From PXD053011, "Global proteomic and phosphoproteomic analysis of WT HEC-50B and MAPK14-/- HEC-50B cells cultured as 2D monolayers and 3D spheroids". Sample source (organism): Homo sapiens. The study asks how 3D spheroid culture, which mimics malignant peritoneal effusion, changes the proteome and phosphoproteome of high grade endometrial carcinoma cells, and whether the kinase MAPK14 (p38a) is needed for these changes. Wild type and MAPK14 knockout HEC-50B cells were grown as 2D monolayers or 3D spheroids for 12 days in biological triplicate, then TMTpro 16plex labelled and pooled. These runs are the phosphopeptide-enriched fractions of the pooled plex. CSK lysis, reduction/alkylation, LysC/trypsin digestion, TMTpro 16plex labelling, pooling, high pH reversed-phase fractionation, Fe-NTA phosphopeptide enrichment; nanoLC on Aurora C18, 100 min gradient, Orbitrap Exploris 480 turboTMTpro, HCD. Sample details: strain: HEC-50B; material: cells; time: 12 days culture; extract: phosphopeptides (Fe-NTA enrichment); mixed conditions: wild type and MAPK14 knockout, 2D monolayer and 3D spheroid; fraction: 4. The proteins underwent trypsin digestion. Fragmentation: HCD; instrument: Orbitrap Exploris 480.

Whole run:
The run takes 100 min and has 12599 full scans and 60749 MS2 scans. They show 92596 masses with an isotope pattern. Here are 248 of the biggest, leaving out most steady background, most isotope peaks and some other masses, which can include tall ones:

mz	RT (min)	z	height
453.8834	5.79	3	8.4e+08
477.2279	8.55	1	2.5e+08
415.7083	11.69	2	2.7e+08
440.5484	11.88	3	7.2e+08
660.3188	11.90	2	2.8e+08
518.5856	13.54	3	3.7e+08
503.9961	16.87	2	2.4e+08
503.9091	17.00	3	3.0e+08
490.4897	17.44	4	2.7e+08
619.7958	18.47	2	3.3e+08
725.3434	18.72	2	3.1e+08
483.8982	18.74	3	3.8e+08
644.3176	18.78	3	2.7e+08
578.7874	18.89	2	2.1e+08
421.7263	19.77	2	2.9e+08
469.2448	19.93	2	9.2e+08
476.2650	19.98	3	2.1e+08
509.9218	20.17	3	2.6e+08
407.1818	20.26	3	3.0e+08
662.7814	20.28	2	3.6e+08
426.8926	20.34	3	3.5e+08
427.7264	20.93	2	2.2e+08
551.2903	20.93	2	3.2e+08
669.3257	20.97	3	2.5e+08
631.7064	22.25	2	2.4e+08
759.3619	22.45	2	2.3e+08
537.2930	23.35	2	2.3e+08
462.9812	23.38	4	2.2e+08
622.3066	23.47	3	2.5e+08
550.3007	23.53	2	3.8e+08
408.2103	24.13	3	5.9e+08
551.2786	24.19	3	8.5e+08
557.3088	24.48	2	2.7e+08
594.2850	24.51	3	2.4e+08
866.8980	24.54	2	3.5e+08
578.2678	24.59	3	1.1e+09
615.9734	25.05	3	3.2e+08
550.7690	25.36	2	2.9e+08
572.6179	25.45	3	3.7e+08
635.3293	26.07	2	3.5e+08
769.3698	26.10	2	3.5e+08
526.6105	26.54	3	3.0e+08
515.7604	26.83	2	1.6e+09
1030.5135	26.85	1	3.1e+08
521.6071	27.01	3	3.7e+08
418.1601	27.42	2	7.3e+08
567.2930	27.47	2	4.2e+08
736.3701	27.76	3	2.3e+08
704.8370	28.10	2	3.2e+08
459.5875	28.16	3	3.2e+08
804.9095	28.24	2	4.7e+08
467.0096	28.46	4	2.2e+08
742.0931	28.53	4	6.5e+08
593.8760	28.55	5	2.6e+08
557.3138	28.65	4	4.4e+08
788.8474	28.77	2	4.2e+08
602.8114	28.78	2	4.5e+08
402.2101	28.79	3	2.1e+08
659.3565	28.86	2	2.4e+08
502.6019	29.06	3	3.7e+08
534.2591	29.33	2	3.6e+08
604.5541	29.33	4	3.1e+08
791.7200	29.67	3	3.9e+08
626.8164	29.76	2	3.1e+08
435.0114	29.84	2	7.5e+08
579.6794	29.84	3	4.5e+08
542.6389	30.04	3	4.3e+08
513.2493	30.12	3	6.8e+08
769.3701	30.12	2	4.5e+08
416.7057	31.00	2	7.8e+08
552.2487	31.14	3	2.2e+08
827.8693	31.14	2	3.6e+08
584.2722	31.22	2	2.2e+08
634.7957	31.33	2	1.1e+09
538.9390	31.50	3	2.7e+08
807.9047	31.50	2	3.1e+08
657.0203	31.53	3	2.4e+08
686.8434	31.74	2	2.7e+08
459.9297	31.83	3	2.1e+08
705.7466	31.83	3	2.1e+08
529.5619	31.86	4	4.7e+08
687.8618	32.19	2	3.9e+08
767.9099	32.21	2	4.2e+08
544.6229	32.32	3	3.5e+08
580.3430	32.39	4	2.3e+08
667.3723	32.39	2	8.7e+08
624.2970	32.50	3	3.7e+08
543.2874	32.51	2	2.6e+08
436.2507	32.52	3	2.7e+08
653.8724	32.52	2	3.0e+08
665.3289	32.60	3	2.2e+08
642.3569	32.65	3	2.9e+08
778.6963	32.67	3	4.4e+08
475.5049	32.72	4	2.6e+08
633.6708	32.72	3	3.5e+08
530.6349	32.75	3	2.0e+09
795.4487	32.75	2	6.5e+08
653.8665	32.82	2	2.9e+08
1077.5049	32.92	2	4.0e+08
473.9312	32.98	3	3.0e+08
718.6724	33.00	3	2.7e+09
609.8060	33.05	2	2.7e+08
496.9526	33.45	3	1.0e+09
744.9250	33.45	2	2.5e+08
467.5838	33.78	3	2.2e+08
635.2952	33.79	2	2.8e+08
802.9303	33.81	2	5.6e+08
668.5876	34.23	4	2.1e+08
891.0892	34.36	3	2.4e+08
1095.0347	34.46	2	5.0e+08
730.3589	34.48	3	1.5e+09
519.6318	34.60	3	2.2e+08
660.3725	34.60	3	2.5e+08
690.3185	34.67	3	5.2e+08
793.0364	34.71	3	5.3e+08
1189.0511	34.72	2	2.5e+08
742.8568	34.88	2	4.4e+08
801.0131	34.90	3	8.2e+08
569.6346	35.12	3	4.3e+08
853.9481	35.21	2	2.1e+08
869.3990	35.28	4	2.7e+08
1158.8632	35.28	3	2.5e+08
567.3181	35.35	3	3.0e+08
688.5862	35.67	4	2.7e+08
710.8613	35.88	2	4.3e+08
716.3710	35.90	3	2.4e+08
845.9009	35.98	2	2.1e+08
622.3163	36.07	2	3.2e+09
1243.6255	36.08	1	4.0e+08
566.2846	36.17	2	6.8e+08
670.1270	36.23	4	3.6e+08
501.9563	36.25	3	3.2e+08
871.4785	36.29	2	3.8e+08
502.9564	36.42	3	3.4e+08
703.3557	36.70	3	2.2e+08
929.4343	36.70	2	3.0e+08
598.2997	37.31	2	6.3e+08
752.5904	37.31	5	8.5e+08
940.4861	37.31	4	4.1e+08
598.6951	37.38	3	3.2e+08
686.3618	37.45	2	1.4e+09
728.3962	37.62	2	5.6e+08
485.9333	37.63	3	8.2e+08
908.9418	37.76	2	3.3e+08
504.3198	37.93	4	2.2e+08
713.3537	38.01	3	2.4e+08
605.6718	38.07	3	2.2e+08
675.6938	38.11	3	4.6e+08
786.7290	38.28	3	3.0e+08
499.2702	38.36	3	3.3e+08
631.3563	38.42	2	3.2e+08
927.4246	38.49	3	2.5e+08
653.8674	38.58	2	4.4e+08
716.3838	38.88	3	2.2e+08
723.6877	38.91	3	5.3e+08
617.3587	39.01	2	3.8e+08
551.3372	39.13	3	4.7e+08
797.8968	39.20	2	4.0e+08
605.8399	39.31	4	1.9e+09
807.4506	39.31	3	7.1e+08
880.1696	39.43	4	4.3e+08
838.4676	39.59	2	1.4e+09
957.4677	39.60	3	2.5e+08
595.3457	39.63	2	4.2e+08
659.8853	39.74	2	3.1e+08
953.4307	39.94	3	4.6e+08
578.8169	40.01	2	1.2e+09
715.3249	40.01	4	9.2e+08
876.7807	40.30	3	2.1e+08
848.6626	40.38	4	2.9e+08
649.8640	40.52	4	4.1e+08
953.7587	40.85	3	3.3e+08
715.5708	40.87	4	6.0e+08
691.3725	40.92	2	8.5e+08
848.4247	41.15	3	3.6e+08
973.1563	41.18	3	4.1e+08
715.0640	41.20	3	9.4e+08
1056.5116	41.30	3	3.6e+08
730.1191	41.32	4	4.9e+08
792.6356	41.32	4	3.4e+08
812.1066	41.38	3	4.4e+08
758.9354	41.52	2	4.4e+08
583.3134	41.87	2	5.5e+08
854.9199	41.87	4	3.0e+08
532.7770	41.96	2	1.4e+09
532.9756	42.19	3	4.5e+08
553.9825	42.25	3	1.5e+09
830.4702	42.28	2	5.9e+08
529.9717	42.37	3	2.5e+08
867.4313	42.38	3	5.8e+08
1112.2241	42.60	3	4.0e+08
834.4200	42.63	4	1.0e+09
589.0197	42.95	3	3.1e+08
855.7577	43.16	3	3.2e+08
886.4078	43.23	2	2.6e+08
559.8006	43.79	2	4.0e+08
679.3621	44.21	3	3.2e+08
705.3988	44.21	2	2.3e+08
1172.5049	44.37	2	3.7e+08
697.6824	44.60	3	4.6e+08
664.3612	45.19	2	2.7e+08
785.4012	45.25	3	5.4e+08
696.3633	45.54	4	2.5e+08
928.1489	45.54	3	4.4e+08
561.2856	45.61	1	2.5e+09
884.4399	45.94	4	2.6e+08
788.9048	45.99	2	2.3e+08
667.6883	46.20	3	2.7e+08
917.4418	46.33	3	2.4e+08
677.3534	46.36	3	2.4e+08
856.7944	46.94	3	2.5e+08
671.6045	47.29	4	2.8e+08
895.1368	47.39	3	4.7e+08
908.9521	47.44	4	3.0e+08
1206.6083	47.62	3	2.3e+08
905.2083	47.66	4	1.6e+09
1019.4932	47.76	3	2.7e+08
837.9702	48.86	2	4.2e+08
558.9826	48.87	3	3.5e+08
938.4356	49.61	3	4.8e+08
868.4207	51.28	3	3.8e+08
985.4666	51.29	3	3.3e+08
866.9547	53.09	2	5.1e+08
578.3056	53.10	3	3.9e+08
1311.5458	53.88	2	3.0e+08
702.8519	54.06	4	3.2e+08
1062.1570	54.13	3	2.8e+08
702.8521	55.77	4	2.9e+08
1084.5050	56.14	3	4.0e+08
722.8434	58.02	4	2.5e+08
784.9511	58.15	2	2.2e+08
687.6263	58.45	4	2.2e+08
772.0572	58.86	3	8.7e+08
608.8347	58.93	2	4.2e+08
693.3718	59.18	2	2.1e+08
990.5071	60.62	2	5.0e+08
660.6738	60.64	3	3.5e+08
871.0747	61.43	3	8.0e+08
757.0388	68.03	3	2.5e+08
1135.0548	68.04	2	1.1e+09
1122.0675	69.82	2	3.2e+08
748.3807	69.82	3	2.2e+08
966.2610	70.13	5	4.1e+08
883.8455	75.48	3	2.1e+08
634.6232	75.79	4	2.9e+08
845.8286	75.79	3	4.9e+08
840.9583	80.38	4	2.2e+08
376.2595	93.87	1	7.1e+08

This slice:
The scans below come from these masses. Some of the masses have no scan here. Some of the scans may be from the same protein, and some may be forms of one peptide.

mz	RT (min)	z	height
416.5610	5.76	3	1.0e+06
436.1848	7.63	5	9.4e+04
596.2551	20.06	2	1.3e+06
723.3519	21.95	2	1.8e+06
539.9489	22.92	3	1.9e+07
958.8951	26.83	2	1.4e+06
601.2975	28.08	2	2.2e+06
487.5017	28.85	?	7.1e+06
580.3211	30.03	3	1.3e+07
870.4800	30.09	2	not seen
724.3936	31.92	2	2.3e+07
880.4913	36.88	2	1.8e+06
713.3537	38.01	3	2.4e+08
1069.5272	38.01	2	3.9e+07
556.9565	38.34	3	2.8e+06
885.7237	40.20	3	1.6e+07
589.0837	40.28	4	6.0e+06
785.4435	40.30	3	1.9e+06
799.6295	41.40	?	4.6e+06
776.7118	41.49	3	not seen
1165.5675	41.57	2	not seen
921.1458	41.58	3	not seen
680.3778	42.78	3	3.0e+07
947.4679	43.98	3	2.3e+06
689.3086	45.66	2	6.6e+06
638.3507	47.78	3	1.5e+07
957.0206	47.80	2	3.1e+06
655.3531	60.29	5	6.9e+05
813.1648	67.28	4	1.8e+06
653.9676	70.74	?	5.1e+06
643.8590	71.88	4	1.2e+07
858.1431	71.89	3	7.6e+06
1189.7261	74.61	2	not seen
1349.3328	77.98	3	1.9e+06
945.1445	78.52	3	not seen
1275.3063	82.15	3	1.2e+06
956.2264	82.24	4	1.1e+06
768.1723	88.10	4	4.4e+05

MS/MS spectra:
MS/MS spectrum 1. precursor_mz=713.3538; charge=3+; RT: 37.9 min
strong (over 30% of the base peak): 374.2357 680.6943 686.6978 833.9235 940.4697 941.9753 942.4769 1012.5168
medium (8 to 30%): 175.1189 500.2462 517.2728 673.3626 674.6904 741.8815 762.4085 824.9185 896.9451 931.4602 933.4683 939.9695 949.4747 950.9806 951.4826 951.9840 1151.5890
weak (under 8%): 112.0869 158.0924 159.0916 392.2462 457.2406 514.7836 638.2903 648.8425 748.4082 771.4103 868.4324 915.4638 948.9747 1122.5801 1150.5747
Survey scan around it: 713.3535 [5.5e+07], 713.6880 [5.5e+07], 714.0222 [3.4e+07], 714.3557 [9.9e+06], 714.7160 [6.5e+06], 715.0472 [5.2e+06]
Ion assignments:
mz,ion
175.1189,y1+ +R
517.2728,y5+
673.3626,y7+ +GV
915.4638,y9+ +NQ
1012.5168,y10+ +P
648.8425,y12++ +QR
741.8815,y13++ +W
833.9235,y15++ +PS
158.0924,y1-NH3+
500.2462,y5-NH3+
1151.5890,y11-NH3+
824.9185,y15-H2O++
638.2903,b3-H2O+
514.7836,b6-H3PO4++
762.4085,b11-H3PO4++
680.6943,precursor-H3PO4+++
112.0869,imm R-NH3
159.0916,imm W
Ranked matches:
- (+304.21)-S(+79.97)PSWQRPNQGVPSTGR | 0.95

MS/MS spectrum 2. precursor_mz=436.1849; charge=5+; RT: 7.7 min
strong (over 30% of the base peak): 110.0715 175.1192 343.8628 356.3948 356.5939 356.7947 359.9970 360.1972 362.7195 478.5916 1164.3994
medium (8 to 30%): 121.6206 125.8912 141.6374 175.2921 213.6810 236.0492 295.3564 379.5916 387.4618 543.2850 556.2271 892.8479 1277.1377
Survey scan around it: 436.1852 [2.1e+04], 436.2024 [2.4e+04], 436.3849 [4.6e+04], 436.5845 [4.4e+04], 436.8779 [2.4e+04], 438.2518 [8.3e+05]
Ion assignments: none made
Ranked matches: unidentified

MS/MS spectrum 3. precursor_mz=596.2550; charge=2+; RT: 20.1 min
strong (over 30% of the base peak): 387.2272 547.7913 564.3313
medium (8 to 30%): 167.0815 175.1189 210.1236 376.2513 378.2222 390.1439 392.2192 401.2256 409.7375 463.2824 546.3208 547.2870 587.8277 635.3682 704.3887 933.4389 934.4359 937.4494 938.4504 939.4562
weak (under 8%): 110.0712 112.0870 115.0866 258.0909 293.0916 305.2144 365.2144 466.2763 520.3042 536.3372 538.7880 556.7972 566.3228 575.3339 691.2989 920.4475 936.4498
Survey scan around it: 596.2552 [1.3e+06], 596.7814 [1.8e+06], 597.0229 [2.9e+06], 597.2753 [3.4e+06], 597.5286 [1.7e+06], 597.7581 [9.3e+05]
Ion assignments:
mz,ion
293.0916,y2+ +C(+57.02)N
390.1439,y3+ +P
376.2513,b1+ +(+304.21)-A
463.2824,b2+ +S
564.3313,b3+ +T
635.3682,b4+ +A
546.3208,b3-H2O+
704.3887,b5-H3PO4+
536.3372,a3+
305.2144,cleaved tag
Ranked matches:
- (+304.21)-ASTAS(+79.97)PC(+57.02)N | 0.99

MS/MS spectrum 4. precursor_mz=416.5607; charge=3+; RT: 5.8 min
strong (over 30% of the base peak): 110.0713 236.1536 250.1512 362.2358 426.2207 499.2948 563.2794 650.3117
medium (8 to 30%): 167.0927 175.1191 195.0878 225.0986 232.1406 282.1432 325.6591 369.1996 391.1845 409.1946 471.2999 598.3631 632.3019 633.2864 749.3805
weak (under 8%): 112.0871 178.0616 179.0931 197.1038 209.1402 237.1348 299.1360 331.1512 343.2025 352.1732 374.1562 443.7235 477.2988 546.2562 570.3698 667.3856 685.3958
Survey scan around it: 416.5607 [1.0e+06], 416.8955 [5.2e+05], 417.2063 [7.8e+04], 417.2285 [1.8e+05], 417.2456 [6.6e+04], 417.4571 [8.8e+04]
Ion assignments:
mz,ion
175.1191,y1+ +R
232.1406,y2+ +G
369.1996,y3+ +H
426.2207,y4+ +G
563.2794,y5+ +H
282.1432,y5++
650.3117,y6+ +S
325.6591,y6++
749.3805,y7+ +V
443.7235,y8++ +H
362.2358,b1+ +(+304.21)-G
499.2948,b2+ +H
250.1512,b2++
598.3631,b3+ +V
685.3958,b4+ +S
343.2025,b4++
352.1732,y3-NH3+
409.1946,y4-NH3+
546.2562,y5-NH3+
632.3019,y6-H2O+
633.2864,y6-NH3+
667.3856,b4-H2O+
471.2999,a2+
570.3698,a3+
167.0927,HG-CO internal
195.0878,HG internal
197.1038,SH-CO internal
209.1402,HV-CO internal
225.0986,SH internal
237.1348,HV internal
110.0713,imm H
112.0871,imm R-NH3
Ranked matches:
- (+304.21)-GHVSHGHGR | 0.99

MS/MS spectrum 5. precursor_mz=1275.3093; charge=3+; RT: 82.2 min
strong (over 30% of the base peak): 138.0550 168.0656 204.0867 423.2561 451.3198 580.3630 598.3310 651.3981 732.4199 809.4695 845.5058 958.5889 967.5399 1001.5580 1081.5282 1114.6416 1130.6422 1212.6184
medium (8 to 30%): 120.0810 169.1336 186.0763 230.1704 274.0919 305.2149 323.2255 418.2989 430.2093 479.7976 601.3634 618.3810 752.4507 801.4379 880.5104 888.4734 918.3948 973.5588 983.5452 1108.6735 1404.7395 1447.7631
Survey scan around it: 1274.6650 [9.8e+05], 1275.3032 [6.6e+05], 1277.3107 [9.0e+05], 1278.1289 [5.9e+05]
Ion assignments:
mz,ion
451.3198,y1+ +K(+304.21)
580.3630,y2+ +E
651.3981,y3+ +A
752.4507,y4+ +T
809.4695,y5+ +G
880.5104,y6+ +A
967.5399,y7+ +S
418.2989,b1+ +(+304.21)-L
1212.6184,b9+
601.3634,b4-H3PO4+
801.4379,b6-H3PO4+
888.4734,b7-H3PO4+
1001.5580,b8-H3PO4+
1081.5282,b8-H2O+
1114.6416,b9-H3PO4+
430.2093,PGFQ internal
120.0810,imm F
305.2149,cleaved tag
Ranked matches:
- (+304.21)-LGGS(+79.97)AESLIPGFQSTQGDAFATTSFSAGTAEK(+304.21) as its M+2 isotope | 0.85
- another sequence or form | 0.15

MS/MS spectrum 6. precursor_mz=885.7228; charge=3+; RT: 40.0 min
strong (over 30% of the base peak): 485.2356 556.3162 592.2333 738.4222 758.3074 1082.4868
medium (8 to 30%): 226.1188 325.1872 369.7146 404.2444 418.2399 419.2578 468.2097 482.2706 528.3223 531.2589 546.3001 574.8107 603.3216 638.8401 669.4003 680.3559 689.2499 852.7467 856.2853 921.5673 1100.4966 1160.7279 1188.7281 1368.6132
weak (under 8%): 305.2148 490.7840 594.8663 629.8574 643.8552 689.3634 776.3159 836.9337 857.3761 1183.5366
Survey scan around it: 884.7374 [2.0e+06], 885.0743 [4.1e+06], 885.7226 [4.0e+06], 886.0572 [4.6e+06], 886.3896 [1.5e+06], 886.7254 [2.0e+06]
Ion assignments:
mz,ion
592.2333,y4+
856.2853,y6+ +PS(+79.97)
419.2578,b1+ +(+304.21)-N
556.3162,b2+ +H
669.4003,b3+ +L
531.2589,b6++ +S(+79.97)PQ
758.3074,y6-H3PO4+
857.3761,y7-H3PO4+
1082.4868,y9-H3PO4+
1183.5366,y10-H3PO4+
1368.6132,y13-H3PO4+
738.4222,b4-H3PO4+
369.7146,b4-H3PO4++
418.2399,b5-H3PO4++
482.2706,b6-H3PO4++
546.3001,b7-H3PO4++
574.8107,b8-H3PO4++
603.3216,b9-H3PO4++
638.8401,b10-H3PO4++
689.3634,b11-H3PO4++
528.3223,a2+
226.1188,PQ internal
325.1872,PQV internal
305.2148,cleaved tag
Ranked matches:
- (+304.21)-NHLS(+79.97)PQQGGATPQVPS(+79.97)PC(+57.02)C(+57.02)R | 0.99

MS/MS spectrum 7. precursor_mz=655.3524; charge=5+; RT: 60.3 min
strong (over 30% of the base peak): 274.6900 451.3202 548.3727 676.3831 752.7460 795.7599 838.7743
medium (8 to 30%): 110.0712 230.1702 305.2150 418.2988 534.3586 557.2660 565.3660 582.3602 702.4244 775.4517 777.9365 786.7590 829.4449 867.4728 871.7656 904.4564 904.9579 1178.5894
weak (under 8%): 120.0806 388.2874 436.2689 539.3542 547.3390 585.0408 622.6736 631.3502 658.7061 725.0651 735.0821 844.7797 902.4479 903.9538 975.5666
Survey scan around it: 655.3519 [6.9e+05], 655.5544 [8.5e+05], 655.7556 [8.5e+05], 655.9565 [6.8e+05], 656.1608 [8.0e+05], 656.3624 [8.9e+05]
Ion assignments:
mz,ion
451.3202,y1+ +K(+304.21)
548.3727,y2+ +P
274.6900,y2++
418.2988,b1+ +(+304.21)-L
565.3660,b2+ +F
702.4244,b3+ +H
777.9365,b11++
110.0712,imm H
120.0806,imm F
305.2150,cleaved tag
Ranked matches:
- (+304.21)-LFHVRPVTQGDVY(+79.97)RAETEEIPK(+304.21) | 0.45
- (+304.21)-LFHVRPVTQGDVYRAET(+79.97)EEIPK(+304.21) | 0.40

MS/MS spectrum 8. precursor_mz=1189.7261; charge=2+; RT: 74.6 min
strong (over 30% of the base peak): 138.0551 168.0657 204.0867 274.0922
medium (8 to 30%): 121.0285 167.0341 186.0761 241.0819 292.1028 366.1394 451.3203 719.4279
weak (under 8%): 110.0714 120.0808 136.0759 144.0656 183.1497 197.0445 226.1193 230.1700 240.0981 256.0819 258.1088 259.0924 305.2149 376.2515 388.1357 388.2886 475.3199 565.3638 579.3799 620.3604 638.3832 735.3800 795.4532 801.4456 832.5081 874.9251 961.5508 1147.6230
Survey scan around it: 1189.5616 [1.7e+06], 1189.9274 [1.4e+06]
Ion assignments: none made
Ranked matches: unassigned

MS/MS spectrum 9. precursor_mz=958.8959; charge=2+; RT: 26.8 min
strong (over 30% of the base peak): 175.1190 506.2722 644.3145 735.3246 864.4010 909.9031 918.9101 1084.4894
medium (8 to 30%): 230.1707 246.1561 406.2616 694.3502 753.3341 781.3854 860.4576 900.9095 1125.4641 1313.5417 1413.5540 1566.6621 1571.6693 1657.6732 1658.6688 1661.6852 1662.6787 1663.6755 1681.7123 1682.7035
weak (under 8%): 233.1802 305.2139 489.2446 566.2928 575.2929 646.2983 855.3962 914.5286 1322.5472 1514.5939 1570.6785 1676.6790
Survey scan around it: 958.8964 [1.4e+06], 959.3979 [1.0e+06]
Ion assignments:
mz,ion
175.1190,y1+ +R
246.1561,y2+ +A
506.2722,y4+ +PY
406.2616,b1+ +(+304.21)-T
566.2928,b2+ +C(+57.02)
694.3502,b3+ +Q
781.3854,b4+ +S
1084.4894,b7+ +STD
489.2446,y4-NH3+
575.2929,y5-H3PO4+
735.3246,y6-H3PO4+
1125.4641,y10-H3PO4+
1413.5540,y12-H3PO4+
1313.5417,b9-H3PO4+
909.9031,precursor-H3PO4++
305.2139,cleaved tag
Ranked matches:
- (+304.21)-TC(+57.02)QSSTDC(+57.02)S(+79.97)PYAR | 0.99

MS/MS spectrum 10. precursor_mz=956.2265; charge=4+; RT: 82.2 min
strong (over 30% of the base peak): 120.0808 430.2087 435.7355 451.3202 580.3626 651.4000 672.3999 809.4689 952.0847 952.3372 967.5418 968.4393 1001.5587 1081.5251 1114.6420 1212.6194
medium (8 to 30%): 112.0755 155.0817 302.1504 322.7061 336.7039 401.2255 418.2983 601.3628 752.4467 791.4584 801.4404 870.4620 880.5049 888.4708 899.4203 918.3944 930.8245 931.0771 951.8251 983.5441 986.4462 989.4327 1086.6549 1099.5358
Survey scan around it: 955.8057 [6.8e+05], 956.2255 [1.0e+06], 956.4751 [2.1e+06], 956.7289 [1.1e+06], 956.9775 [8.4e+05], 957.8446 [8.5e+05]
Ion assignments:
mz,ion
451.3202,y1+ +K(+304.21)
580.3626,y2+ +E
651.4000,y3+ +A
752.4467,y4+ +T
809.4689,y5+ +G
880.5049,y6+ +A
967.5418,y7+ +S
418.2983,b1+ +(+304.21)-L
899.4203,b6+
986.4462,b7+ +S
1099.5358,b8+ +L
1212.6194,b9+ +I
791.4584,y5-H2O+
601.3628,b4-H3PO4+
672.3999,b5-H3PO4+
801.4404,b6-H3PO4+
888.4708,b7-H3PO4+
968.4393,b7-H2O+
1001.5587,b8-H3PO4+
1081.5251,b8-H2O+
1114.6420,b9-H3PO4+
155.0817,PG internal
302.1504,PGF internal
430.2087,PGFQ internal
120.0808,imm F
Ranked matches:
- (+304.21)-LGGS(+79.97)AESLIPGFQSTQGDAFATTSFSAGTAEK(+304.21) | 0.90

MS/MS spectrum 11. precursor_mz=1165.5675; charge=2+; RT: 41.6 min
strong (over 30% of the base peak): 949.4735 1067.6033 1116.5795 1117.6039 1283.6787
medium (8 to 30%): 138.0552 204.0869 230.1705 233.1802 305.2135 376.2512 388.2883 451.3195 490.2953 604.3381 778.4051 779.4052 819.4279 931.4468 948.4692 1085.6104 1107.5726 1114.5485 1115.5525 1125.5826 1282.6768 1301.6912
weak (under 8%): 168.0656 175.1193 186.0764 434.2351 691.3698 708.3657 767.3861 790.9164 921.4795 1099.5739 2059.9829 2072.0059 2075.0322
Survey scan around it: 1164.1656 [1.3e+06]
Ion assignments:
mz,ion
175.1193,y1+ +R
434.2351,y4+ +AST
778.4051,y8+
376.2512,b1+ +(+304.21)-A
490.2953,b2+ +N
604.3381,b3+ +N
691.3698,b4+ +S
819.4279,b5+ +Q
948.4692,b6+ +E
1099.5739,y11-NH3+
1282.6768,y13-H3PO4+
931.4468,b6-NH3+
1114.5485,b8-H3PO4+
305.2135,cleaved tag
779.4052,y8+ isotope
949.4735,b6+ isotope
1115.5525,b8-H3PO4+ isotope
1283.6787,y13-H3PO4+ isotope
Ranked matches:
- (+304.21)-ANNSQEPS(+79.97)PQLASSVASTR as its M+2 isotope | 0.99

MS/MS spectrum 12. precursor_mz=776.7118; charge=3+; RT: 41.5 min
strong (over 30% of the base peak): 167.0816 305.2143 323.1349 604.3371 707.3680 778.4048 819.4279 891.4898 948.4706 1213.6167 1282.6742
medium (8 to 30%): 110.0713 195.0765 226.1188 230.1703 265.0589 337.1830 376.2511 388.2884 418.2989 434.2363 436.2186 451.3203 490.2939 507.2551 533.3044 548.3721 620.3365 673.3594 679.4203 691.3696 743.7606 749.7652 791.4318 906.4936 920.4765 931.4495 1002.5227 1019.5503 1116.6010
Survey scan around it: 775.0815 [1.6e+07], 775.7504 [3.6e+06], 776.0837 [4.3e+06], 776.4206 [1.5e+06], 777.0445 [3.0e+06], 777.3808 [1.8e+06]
Ion assignments:
mz,ion
434.2363,y4+
533.3044,y5+ +V
620.3365,y6+ +S
707.3680,y7+ +S
778.4048,y8+ +A
891.4898,y9+ +L
1019.5503,y10+ +Q
1116.6010,y11+ +P
376.2511,b1+ +(+304.21)-A
490.2939,b2+ +N
604.3371,b3+ +N
691.3696,b4+ +S
819.4279,b5+ +Q
948.4706,b6+ +E
1002.5227,y10-NH3+
1282.6742,y13-H3PO4+
673.3594,b4-H2O+
931.4495,b6-NH3+
791.4318,a5+
920.4765,a6+
226.1188,PQ internal
265.0589,PS(+79.97) internal
305.2143,cleaved tag
Ranked matches:
- (+304.21)-ANNSQEPS(+79.97)PQLASSVASTR | 0.99

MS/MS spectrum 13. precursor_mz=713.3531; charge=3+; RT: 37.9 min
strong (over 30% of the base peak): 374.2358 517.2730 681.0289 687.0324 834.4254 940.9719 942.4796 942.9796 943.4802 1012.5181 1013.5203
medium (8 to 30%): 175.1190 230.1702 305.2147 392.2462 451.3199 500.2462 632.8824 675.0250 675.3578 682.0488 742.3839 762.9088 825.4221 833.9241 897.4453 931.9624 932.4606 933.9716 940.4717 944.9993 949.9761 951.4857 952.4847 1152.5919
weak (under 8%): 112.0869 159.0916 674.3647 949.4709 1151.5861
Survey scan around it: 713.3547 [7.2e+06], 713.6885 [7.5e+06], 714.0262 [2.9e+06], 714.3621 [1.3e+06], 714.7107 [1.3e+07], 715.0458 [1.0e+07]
The same precursor as scan 1 and at about the same time. Recurring here: that scan's y1+, y5+, y10+ and y15++.
Ion assignments:
mz,ion
175.1190,y1+ +R
517.2730,y5+
1012.5181,y10+
833.9241,y15++
500.2462,y5-NH3+
897.4453,y9-H2O+
1151.5861,y11-NH3+
825.4221,y15-NH3++
112.0869,imm R-NH3
159.0916,imm W
305.2147,cleaved tag
1152.5919,y11-NH3+ isotope
Ranked matches:
- (+304.21)-S(+79.97)PSWQRPNQGVPSTGR | 0.80
- (+304.21)-SPS(+79.97)WQRPNQGVPSTGR | 0.10

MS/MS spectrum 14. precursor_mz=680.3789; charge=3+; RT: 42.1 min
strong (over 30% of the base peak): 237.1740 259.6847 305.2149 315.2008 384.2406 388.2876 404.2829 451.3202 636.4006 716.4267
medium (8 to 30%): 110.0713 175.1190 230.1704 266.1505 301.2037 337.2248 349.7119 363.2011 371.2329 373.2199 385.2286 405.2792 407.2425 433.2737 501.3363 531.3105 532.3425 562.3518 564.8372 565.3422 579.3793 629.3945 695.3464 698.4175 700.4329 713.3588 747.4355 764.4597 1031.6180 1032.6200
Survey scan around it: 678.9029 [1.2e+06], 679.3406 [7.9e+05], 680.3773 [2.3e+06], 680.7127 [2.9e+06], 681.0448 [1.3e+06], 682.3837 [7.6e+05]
Ion assignments:
mz,ion
451.3202,y1+ +K(+304.21)
579.3793,y2+ +Q
636.4006,y3+ +G
764.4597,y4+ +Q
1031.6180,y7+ +PAV
564.8372,y8++ +P
404.2829,b1+ +(+304.21)-V
532.3425,b2+ +Q
713.3588,b3+ +T(+79.97)
562.3518,y2-NH3+
747.4355,y4-NH3+
695.3464,b3-H2O+
716.4267,b4-H3PO4+
266.1505,PPA internal
363.2011,PPPA internal
305.2149,cleaved tag
1032.6200,y7+ isotope
Ranked matches:
- (+304.21)-VQT(+79.97)TPPPAVQGQK(+304.21) | 0.65
- (+304.21)-VQTT(+79.97)PPPAVQGQK(+304.21) | 0.35

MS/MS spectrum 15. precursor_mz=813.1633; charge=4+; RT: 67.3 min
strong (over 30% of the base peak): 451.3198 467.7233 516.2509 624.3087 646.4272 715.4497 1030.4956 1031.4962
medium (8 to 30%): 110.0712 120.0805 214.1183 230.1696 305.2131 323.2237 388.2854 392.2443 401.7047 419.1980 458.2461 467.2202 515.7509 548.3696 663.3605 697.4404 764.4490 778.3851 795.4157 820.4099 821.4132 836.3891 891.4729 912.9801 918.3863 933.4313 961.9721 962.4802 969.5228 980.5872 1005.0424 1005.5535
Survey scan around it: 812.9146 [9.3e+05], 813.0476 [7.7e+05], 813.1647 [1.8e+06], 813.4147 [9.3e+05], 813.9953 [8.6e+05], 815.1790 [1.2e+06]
Ion assignments:
mz,ion
624.3087,y6+
836.3891,y8+ +PD
933.4313,y9+ +P
467.2202,y9++
1030.4956,y10+ +P
515.7509,y10++
392.2443,b1+ +(+304.21)-S
918.3863,b6+
820.4099,b6-H3PO4+
663.3605,DK(+304.21)D internal
778.3851,DK(+304.21)DD internal
305.2131,cleaved tag
467.7233,y9++ isotope
516.2509,y10++ isotope
821.4132,b6-H3PO4+ isotope
1031.4962,y10+ isotope
Ranked matches:
- (+304.21)-SSS(+79.97)TGNLLDK(+304.21)DDLAIPPPDYGAASR as its M+1 isotope | 0.40
- (+304.21)-SS(+79.97)STGNLLDK(+304.21)DDLAIPPPDYGAASR as its M+1 isotope | 0.35
- (+304.21)-SSST(+79.97)GNLLDK(+304.21)DDLAIPPPDYGAASR as its M+1 isotope | 0.10
- another sequence or form | 0.15

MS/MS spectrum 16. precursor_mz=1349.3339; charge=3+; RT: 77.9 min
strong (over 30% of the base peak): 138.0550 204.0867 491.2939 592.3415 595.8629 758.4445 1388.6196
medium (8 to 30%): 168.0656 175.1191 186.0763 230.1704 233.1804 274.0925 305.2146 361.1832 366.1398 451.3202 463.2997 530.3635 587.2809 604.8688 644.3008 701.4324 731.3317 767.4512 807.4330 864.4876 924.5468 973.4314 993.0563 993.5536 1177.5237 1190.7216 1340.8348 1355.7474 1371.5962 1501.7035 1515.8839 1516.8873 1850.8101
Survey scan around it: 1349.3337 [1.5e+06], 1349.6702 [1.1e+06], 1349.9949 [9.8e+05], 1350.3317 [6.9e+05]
Ion assignments:
mz,ion
175.1191,y1+ +R
361.1832,y3+ +GE
587.2809,y5+ +PE
644.3008,y6+ +G
731.3317,y7+ +S
973.4314,y10+ +GGQ
1177.5237,y12+ +GF
1388.6196,y14+ +PN
1501.7035,y15+ +L
491.2939,b1+ +(+304.21)-W
592.3415,b2+ +T
807.4330,b8++
1371.5962,y14-NH3+
1190.7216,b5-H3PO4+
595.8629,b5-H3PO4++
1515.8839,b8-H3PO4+
758.4445,b8-H3PO4++
864.4876,b10-H3PO4++
993.0563,b13-H3PO4++
463.2997,a1+
530.3635,PK(+304.21) internal
305.2146,cleaved tag
993.5536,b13-H3PO4++ isotope
1516.8873,b8-H3PO4+ isotope
Ranked matches:
- (+304.21)-WTPK(+304.21)S(+79.97)PLDPDSGLLSC(+57.02)TLPNGFGGQSGPEGER as its M+1 isotope | 0.90

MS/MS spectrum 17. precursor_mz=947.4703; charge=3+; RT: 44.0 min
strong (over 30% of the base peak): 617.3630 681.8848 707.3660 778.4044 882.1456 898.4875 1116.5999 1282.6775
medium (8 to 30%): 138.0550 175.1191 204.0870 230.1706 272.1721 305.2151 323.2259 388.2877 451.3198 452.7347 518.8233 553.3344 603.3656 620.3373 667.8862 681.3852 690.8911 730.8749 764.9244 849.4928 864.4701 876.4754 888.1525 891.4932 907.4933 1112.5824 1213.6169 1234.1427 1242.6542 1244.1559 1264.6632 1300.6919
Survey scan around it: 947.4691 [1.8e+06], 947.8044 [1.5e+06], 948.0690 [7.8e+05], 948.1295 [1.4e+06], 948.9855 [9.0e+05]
Against scan 12, the neutral mass is about 512.28 Da heavier. The peaks in common include scan 12's y6+, y7+, y8+, y9+ and y11+.
Ion assignments:
mz,ion
175.1191,y1+ +R
620.3373,y6+
707.3660,y7+ +S
778.4044,y8+ +A
891.4932,y9+ +L
1116.5999,y11+ +PQ
518.8233,b4++
730.8749,b7++ +S(+79.97)QE
1282.6775,y13-H3PO4+
553.3344,b5-H3PO4++
617.3630,b6-H3PO4++
681.8848,b7-H3PO4++
305.2151,cleaved tag
Ranked matches:
- (+304.21)-K(+304.21)ANNS(+79.97)QEPS(+79.97)PQLASSVASTR | 0.99

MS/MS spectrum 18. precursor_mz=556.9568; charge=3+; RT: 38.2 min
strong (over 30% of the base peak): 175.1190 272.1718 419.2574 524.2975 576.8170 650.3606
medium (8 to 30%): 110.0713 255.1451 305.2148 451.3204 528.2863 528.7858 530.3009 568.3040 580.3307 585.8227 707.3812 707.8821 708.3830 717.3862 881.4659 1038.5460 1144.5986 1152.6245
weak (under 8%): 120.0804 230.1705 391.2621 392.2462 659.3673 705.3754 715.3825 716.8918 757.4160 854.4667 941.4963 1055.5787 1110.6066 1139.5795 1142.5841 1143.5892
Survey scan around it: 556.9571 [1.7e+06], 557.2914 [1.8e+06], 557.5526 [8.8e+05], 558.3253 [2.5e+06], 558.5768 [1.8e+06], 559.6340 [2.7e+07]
Ion assignments:
mz,ion
175.1190,y1+ +R
272.1718,y2+ +P
419.2574,b1+ +(+304.21)-N
757.4160,b5+
580.3307,b8++ +FVR
255.1451,y2-NH3+
1055.5787,y10-H3PO4+
528.2863,y10-H3PO4++
1152.6245,y11-H3PO4+
576.8170,y11-H3PO4++
650.3606,b10-H3PO4++
391.2621,a1+
524.2975,precursor-H3PO4+++
120.0804,imm F
305.2148,cleaved tag
528.7858,y10-H3PO4++ isotope
Ranked matches:
- (+304.21)-NPPSGFVRAS(+79.97)PR | 0.99

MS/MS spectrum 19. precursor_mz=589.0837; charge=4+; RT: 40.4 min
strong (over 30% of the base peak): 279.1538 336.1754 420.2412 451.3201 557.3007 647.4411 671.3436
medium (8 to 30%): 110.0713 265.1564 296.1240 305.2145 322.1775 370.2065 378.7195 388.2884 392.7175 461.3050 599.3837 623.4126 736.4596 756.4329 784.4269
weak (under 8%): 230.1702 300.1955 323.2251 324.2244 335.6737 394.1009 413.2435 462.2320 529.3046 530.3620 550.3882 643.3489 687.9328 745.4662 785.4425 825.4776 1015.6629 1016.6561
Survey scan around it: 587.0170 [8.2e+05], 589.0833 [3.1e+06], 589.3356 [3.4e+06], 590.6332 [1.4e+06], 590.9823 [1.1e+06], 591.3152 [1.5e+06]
Ion assignments:
mz,ion
451.3201,y1+ +K(+304.21)
550.3882,y2+ +V
647.4411,y3+ +P
324.2244,y3++
785.4425,y8++
420.2412,b1+ +(+304.21)-D
557.3007,b2+ +H
279.1538,b2++
671.3436,b3+ +N
336.1754,b3++
784.4269,b4+ +I
392.7175,b4++
623.4126,y6-H3PO4++
687.9328,y7-H3PO4++
736.4596,y8-H3PO4++
529.3046,a2+
643.3489,a3+
756.4329,a4+
394.1009,PES(+79.97) internal
530.3620,PK(+304.21) internal
110.0713,imm H
305.2145,cleaved tag
Ranked matches:
- (+304.21)-DHNIPES(+79.97)PK(+304.21)PVK(+304.21) | 0.99

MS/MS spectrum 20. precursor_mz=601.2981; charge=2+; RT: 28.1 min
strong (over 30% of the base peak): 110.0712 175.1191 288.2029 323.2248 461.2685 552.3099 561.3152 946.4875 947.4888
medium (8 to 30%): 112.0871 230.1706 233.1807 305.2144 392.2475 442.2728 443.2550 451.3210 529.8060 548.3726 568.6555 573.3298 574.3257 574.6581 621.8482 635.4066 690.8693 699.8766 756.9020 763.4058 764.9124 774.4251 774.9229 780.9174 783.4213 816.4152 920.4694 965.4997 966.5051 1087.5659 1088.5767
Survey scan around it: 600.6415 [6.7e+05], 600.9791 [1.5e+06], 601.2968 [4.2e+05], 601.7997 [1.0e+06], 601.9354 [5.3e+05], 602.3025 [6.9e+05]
Ion assignments:
mz,ion
175.1191,y1+ +R
288.2029,y2+ +L
573.3298,b3-H3PO4+
816.4152,b5-H3PO4+
552.3099,precursor-H3PO4++
112.0871,imm R-NH3
305.2144,cleaved tag
Ranked matches:
- (+304.21)-ANT(+79.97)QDLR | 0.60
- another sequence or form | 0.40

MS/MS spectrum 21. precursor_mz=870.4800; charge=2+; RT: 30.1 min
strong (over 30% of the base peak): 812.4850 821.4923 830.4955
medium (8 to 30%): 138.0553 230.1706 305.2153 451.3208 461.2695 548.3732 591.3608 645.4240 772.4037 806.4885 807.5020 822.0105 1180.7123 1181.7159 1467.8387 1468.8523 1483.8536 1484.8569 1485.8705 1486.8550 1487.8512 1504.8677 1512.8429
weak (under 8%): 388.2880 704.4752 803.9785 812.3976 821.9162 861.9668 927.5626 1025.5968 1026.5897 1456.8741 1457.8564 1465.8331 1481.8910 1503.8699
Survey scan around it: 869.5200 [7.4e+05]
Ion assignments:
mz,ion
451.3208,y1+ +K(+304.21)
548.3732,y2+ +P
645.4240,y3+ +P
830.4955,y5+ +GQ
927.5626,y6+ +P
1180.7123,y8+ +PR
812.3976,b4+
461.2695,b2-H3PO4+
305.2153,cleaved tag
1181.7159,y8+ isotope
Ranked matches:
- (+304.21)-SS(+79.97)PRPGQPPK(+304.21) as its M+1 isotope | 0.75
- (+304.21)-S(+79.97)SPRPGQPPK(+304.21) as its M+1 isotope | 0.10
- another sequence or form | 0.15

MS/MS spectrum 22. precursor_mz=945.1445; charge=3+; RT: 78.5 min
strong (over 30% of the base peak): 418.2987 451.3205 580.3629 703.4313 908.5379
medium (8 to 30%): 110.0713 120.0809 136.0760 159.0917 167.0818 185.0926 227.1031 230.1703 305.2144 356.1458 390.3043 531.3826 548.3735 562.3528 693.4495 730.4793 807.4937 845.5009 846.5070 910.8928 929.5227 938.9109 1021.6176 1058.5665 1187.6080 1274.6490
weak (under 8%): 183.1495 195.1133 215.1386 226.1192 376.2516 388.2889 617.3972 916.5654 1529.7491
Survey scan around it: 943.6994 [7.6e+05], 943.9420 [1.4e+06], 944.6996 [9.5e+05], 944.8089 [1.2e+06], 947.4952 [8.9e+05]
Ion assignments:
mz,ion
451.3205,y1+ +K(+304.21)
580.3629,y2+ +E
693.4495,y3+ +L
807.4937,y4+ +N
908.5379,y5+ +T
1021.6176,y6+ +L
418.2987,b1+ +(+304.21)-I
531.3826,b2+ +L
703.4313,b4+ +GD
929.5227,b6+ +PE
1058.5665,b7+ +E
1187.6080,b8+ +E
1274.6490,b9+ +S
562.3528,y2-H2O+
1529.7491,b11-H3PO4+
390.3043,a1+
167.0818,PS-H2O internal
185.0926,PS internal
215.1386,LT internal
227.1031,PE internal
356.1458,PEE internal
159.0917,imm W
305.2144,cleaved tag
Ranked matches:
- (+304.21)-ILGDPEEESWS(+79.97)PSLTNLEK(+304.21) as its M+1 isotope | 0.80
- (+304.21)-ILGDPEEESWSPS(+79.97)LTNLEK(+304.21) as its M+1 isotope | 0.15

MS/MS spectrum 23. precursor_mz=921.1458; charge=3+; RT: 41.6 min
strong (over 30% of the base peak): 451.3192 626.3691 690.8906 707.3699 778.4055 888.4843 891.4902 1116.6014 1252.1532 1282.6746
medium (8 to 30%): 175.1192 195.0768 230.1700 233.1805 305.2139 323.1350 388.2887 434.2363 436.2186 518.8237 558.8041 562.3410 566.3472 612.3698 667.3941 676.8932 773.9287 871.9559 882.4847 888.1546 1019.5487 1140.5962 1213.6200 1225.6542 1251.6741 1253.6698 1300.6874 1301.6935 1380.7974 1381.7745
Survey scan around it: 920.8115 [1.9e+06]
Ion assignments:
mz,ion
175.1192,y1+ +R
434.2363,y4+ +AST
707.3699,y7+ +SSV
778.4055,y8+ +A
891.4902,y9+ +L
1019.5487,y10+ +Q
1116.6014,y11+ +P
558.8041,y11++
518.8237,b4++
562.3410,b5++ +S
626.3691,b6++ +Q
690.8906,b7++ +E
1282.6746,y13-H3PO4+
773.9287,b9-H3PO4++
888.1546,precursor-H3PO4+++
305.2139,cleaved tag
888.4843,precursor-H3PO4+++ isotope
Ranked matches:
- (+304.21)-K(+304.21)ANNSQEPS(+79.97)PQLASSVASTR as its M+1 isotope | 0.99

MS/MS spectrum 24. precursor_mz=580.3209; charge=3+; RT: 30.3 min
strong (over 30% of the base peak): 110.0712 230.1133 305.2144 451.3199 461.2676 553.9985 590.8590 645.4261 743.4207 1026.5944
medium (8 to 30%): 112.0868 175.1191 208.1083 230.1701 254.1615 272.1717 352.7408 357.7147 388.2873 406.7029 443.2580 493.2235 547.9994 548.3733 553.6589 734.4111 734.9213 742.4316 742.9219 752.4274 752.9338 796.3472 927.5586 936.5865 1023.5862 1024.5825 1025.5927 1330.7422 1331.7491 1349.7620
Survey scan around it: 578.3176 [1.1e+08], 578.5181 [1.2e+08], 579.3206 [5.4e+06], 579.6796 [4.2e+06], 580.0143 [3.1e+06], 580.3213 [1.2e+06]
Ion assignments:
mz,ion
451.3199,y1+ +K(+304.21)
548.3733,y2+ +P
645.4261,y3+ +P
927.5586,y6+ +PGQ
590.8590,y8++ +PR
406.7029,b4++
461.2676,b2-H3PO4+
357.7147,b4-H3PO4++
112.0868,imm R-NH3
305.2144,cleaved tag
Ranked matches:
- (+304.21)-SS(+79.97)PRPGQPPK(+304.21) | 0.95

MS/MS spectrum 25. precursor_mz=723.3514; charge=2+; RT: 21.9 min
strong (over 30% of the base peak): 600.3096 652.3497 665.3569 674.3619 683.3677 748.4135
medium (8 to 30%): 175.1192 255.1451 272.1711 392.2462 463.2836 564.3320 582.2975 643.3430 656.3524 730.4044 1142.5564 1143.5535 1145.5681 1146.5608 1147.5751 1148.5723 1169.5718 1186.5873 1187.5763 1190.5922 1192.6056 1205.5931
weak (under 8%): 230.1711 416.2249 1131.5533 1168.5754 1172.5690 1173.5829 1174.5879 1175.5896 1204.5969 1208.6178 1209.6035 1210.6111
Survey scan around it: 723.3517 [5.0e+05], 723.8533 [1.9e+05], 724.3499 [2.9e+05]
Ion assignments:
mz,ion
175.1192,y1+ +R
272.1711,y2+ +P
416.2249,y4+ +GS
600.3096,y6+ +PS
392.2462,b1+ +(+304.21)-S
463.2836,b2+ +A
564.3320,b3+ +T
255.1451,y2-NH3+
582.2975,y6-H2O+
748.4135,b5-H3PO4+
674.3619,precursor-H3PO4++
Ranked matches:
- (+304.21)-SATTT(+79.97)PSGSPR | 0.85
- (+304.21)-SATT(+79.97)TPSGSPR | 0.15

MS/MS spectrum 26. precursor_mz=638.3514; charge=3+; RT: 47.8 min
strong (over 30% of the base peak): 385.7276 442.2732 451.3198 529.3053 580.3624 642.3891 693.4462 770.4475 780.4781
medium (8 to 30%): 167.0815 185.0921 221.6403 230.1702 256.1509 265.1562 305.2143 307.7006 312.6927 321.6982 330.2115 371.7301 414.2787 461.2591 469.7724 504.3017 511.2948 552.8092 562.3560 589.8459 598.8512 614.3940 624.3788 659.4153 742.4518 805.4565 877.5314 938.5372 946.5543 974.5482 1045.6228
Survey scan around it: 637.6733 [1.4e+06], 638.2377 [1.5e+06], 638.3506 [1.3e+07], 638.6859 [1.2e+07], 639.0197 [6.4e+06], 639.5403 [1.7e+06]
Ion assignments:
mz,ion
451.3198,y1+ +K(+304.21)
580.3624,y2+ +E
693.4462,y3+ +L
780.4781,y4+ +S
877.5314,y5+ +P
442.2732,b1+ +(+304.21)-H
221.6403,b1++
529.3053,b2+ +S
265.1562,b2++
642.3891,b3+ +L
321.6982,b3++
770.4475,b4+ +Q
385.7276,b4++
562.3560,y2-H2O+
946.5543,y6-H3PO4+
1045.6228,y7-H3PO4+
511.2948,b2-H2O+
256.1509,b2-H2O++
624.3788,b3-H2O+
312.6927,b3-H2O++
938.5372,b6-H3PO4+
469.7724,b6-H3PO4++
414.2787,a1+
614.3940,a3+
742.4518,a4+
167.0815,PS-H2O internal
185.0921,PS internal
305.2143,cleaved tag
Ranked matches:
- (+304.21)-HSLQVS(+79.97)PSLEK(+304.21) | 0.99

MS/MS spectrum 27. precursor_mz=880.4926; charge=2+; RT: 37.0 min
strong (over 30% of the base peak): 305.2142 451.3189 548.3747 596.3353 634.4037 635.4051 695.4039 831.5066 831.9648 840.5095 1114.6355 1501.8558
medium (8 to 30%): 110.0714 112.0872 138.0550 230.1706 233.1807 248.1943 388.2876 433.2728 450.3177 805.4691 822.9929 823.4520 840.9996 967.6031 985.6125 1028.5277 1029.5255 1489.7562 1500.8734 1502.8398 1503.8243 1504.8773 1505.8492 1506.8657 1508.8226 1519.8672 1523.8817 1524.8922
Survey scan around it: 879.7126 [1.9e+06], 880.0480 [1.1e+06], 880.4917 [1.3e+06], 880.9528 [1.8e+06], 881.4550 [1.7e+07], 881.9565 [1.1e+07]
Ion assignments:
mz,ion
451.3189,y1+ +K(+304.21)
548.3747,y2+ +P
433.2728,b1+ +(+304.21)-Q
596.3353,b2+ +Y
695.4039,b3+ +V
967.6031,y6-H3PO4+
1114.6355,b7-H3PO4+
831.5066,precursor-H3PO4++
112.0872,imm R-NH3
305.2142,cleaved tag
Ranked matches:
- (+304.21)-QYVPPRS(+79.97)PK(+304.21) | 0.99

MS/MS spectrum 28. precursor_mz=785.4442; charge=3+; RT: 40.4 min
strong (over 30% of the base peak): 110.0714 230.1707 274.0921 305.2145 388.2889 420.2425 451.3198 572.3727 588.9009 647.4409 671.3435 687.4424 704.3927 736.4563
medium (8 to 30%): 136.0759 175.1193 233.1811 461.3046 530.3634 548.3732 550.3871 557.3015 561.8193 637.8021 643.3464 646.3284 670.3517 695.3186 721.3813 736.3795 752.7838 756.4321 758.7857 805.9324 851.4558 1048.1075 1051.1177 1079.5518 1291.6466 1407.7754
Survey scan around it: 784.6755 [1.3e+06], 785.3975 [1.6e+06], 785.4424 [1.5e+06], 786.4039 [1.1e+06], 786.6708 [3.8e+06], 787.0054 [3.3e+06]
Ion assignments:
mz,ion
451.3198,y1+ +K(+304.21)
550.3871,y2+ +V
647.4409,y3+ +P
588.9009,y5++ +PK(+304.21)
420.2425,b1+ +(+304.21)-D
557.3015,b2+ +H
671.3435,b3+ +N
736.4563,y8-H3PO4++
1079.5518,b7-H3PO4+
643.3464,a3+
110.0714,imm H
305.2145,cleaved tag
Ranked matches:
- (+304.21)-DHNIPES(+79.97)PK(+304.21)PVK(+304.21) as its M+1 isotope | 0.99

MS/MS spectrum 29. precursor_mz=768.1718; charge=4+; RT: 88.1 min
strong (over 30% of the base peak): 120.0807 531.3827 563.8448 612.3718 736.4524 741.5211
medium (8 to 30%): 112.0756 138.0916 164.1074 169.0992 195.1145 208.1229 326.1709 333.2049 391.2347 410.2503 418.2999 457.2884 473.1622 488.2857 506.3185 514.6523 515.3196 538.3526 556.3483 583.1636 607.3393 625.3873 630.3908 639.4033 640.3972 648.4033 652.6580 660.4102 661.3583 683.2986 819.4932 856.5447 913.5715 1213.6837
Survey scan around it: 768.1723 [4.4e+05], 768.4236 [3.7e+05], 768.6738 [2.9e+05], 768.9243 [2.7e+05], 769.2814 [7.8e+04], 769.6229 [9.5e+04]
Ion assignments:
mz,ion
538.3526,y2+ +SK(+304.21)
639.4033,y3+ +T
736.4524,y4+ +P
661.3583,y9++
418.2999,b1+ +(+304.21)-L
531.3827,b2+ +L
741.5211,b4+ +PI
856.5447,b5+ +D
913.5715,b6+ +G
1213.6837,b9+ +AND
819.4932,y5-H3PO4+
410.2503,y5-H3PO4++
515.3196,y7-H3PO4++
563.8448,y8-H3PO4++
612.3718,y9-H3PO4++
195.1145,PP internal
326.1709,PID internal
120.0807,imm F
Ranked matches:
- (+304.21)-LLPIDGANDLFFQPPPLT(+79.97)PTSK(+304.21) | 0.99

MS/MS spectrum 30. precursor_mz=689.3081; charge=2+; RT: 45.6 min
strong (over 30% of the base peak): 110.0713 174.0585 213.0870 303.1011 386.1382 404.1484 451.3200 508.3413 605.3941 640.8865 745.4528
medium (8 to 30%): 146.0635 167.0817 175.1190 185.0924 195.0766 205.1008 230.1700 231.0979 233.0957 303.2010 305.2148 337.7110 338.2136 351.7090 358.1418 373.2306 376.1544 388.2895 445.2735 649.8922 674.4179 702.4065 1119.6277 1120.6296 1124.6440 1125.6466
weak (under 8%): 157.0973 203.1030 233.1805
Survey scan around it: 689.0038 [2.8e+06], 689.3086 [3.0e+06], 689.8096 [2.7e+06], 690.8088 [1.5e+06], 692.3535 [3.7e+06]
Ion assignments:
mz,ion
451.3200,y1+ +K(+304.21)
508.3413,y2+ +G
605.3941,y3+ +P
174.0585,b1+ +(+42.01)-M
303.1011,b2+ +E
404.1484,b3+ +T
674.4179,y4-H3PO4+
337.7110,y4-H3PO4++
745.4528,y5-H3PO4+
373.2306,y5-H3PO4++
386.1382,b3-H2O+
146.0635,a1+
376.1544,a3+
203.1030,ET-CO internal
205.1008,TM-CO internal
213.0870,ET-H2O internal
231.0979,ET internal
233.0957,TM internal
305.2148,cleaved tag
Ranked matches:
- (+42.01)-METMAS(+79.97)PGK(+304.21) | 0.99

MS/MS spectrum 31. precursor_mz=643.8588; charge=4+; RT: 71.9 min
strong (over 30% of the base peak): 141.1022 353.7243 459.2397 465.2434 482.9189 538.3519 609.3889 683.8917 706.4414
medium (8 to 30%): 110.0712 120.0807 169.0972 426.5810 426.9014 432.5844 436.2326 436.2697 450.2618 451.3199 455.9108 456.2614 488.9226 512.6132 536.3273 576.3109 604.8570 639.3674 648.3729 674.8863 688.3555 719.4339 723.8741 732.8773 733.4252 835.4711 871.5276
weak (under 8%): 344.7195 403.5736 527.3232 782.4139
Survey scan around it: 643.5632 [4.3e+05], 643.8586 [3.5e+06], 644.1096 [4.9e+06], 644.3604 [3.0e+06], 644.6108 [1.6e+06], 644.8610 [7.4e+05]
Ion assignments:
mz,ion
451.3199,y1+ +K(+304.21)
538.3519,y2+ +S
609.3889,y3+ +A
706.4414,y4+ +P
353.7243,y4++
436.2326,b8+++
465.2434,b9+++ +S
732.8773,b10++ +A
488.9226,b10+++
782.4139,b11++ +V
344.7195,y4-H2O++
871.5276,b5-H3PO4+
436.2697,b5-H3PO4++
536.3273,b7-H3PO4++
576.3109,b7-H2O++
604.8570,b8-H3PO4++
648.3729,b9-H3PO4++
688.3555,b9-H2O++
683.8917,b10-H3PO4++
723.8741,b10-H2O++
733.4252,b11-H3PO4++
835.4711,b13-H3PO4++
141.1022,PA-CO internal
169.0972,PA internal
110.0712,imm H
120.0807,imm F
Ranked matches:
- (+304.21)-RILS(+79.97)DVTHSAVFGVPASK(+304.21) | 0.95

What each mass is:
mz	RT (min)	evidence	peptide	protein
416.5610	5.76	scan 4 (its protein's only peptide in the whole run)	(+304.21)-GHVSHGHGR	RPL27A (rests on one peptide)
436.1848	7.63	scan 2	unknown	-
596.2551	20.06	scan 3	(+304.21)-ASTAS(+79.97)PC(+57.02)N	LARP4
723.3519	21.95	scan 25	(+304.21)-SATTT(+79.97)PSGSPR (site uncertain)	AAK1
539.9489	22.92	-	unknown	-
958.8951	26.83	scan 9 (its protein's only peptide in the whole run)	(+304.21)-TC(+57.02)QSSTDC(+57.02)S(+79.97)PYAR	KIF20A (rests on one peptide)
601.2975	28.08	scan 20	(+304.21)-ANT(+79.97)QDLR (uncertain)	ROCK1, if the peptide is right
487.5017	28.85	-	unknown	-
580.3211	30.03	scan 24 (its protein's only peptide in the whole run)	(+304.21)-SS(+79.97)PRPGQPPK(+304.21)	CLDN2 (rests on one peptide)
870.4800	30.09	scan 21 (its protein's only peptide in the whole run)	(+304.21)-SS(+79.97)PRPGQPPK(+304.21) as its M+1 isotope (site uncertain)	CLDN2 (rests on one peptide)
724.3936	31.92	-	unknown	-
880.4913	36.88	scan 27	(+304.21)-QYVPPRS(+79.97)PK(+304.21)	LARP4
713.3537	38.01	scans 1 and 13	(+304.21)-S(+79.97)PSWQRPNQGVPSTGR	PDLIM5
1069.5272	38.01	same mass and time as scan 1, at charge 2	(+304.21)-S(+79.97)PSWQRPNQGVPSTGR	PDLIM5
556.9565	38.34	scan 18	(+304.21)-NPPSGFVRAS(+79.97)PR	ROCK1
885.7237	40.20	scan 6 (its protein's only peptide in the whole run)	(+304.21)-NHLS(+79.97)PQQGGATPQVPS(+79.97)PC(+57.02)C(+57.02)R	SENP3 (rests on one peptide)
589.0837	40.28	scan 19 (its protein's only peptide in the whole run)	(+304.21)-DHNIPES(+79.97)PK(+304.21)PVK(+304.21)	MYH10 (rests on one peptide)
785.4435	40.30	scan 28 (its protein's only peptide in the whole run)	(+304.21)-DHNIPES(+79.97)PK(+304.21)PVK(+304.21) as its M+1 isotope	MYH10 (rests on one peptide)
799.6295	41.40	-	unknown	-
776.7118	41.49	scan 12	(+304.21)-ANNSQEPS(+79.97)PQLASSVASTR	PDLIM5
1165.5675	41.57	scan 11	(+304.21)-ANNSQEPS(+79.97)PQLASSVASTR as its M+2 isotope	PDLIM5
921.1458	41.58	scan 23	(+304.21)-K(+304.21)ANNSQEPS(+79.97)PQLASSVASTR as its M+1 isotope	PDLIM5
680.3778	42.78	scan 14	(+304.21)-VQT(+79.97)TPPPAVQGQK(+304.21) (site uncertain)	AAK1
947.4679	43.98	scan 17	(+304.21)-K(+304.21)ANNS(+79.97)QEPS(+79.97)PQLASSVASTR	PDLIM5
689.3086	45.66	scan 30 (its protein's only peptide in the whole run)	(+42.01)-METMAS(+79.97)PGK(+304.21)	KPNA6 (rests on one peptide)
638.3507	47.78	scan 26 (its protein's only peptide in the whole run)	(+304.21)-HSLQVS(+79.97)PSLEK(+304.21)	KIF20A (rests on one peptide)
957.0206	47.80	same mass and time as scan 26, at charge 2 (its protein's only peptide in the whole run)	(+304.21)-HSLQVS(+79.97)PSLEK(+304.21)	KIF20A (rests on one peptide)
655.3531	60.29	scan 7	(+304.21)-LFHVRPVTQGDVY(+79.97)RAETEEIPK(+304.21) (site uncertain)	ROCK1
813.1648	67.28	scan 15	(+304.21)-SSS(+79.97)TGNLLDK(+304.21)DDLAIPPPDYGAASR as its M+1 isotope (site uncertain)	BAIAP2
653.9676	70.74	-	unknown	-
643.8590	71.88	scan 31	(+304.21)-RILS(+79.97)DVTHSAVFGVPASK(+304.21)	AAK1
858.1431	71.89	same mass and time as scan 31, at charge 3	(+304.21)-RILS(+79.97)DVTHSAVFGVPASK(+304.21)	AAK1
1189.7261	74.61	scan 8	unknown	-
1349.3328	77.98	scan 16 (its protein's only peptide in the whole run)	(+304.21)-WTPK(+304.21)S(+79.97)PLDPDSGLLSC(+57.02)TLPNGFGGQSGPEGER as its M+1 isotope	SENP3 (rests on one peptide)
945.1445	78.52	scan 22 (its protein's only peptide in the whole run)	(+304.21)-ILGDPEEESWS(+79.97)PSLTNLEK(+304.21) as its M+1 isotope (site uncertain)	CBX8 (rests on one peptide)
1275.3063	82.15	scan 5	(+304.21)-LGGS(+79.97)AESLIPGFQSTQGDAFATTSFSAGTAEK(+304.21) as its M+2 isotope	AAK1
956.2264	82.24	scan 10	(+304.21)-LGGS(+79.97)AESLIPGFQSTQGDAFATTSFSAGTAEK(+304.21)	AAK1
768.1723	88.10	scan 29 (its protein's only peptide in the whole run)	(+304.21)-LLPIDGANDLFFQPPPLT(+79.97)PTSK(+304.21)	OGA (rests on one peptide)

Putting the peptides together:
- Scans 1, 11, 12, 13, 17 and 23: 3 peptides of PDZ and LIM domain protein 5 (PDLIM5, Q96HC4). These scans cover residues 305-324 and 360-375 of its 596 residues.
- Scans 3 and 27: 2 peptides of La-related protein 4 (LARP4, Q71RC2). These scans cover residues 593-600 and 716-724 of its 724 residues.
- Scans 5, 10, 14, 25 and 31: 4 peptides of AP2-associated protein kinase 1 (AAK1, Q2M2I8). These scans cover residues 603-615, 634-651, 670-680 and 728-759 of its 961 residues.
- Scans 6 and 16: 2 peptides of Sentrin-specific protease 3 (SENP3, Q9H4L4). These scans cover residues 166-185 and 228-259 of its 574 residues.
- Scans 7 and 18: 2 peptides of Rho-associated protein kinase 1 (ROCK1, Q13464). These scans cover residues 1173-1194 and 1319-1330 of its 1354 residues. Scan 20 may belong here too.
- Scans 9 and 26: 2 peptides of Kinesin-like protein KIF20A (KIF20A, O95235). These scans cover residues 527-537 and 859-871 of its 890 residues.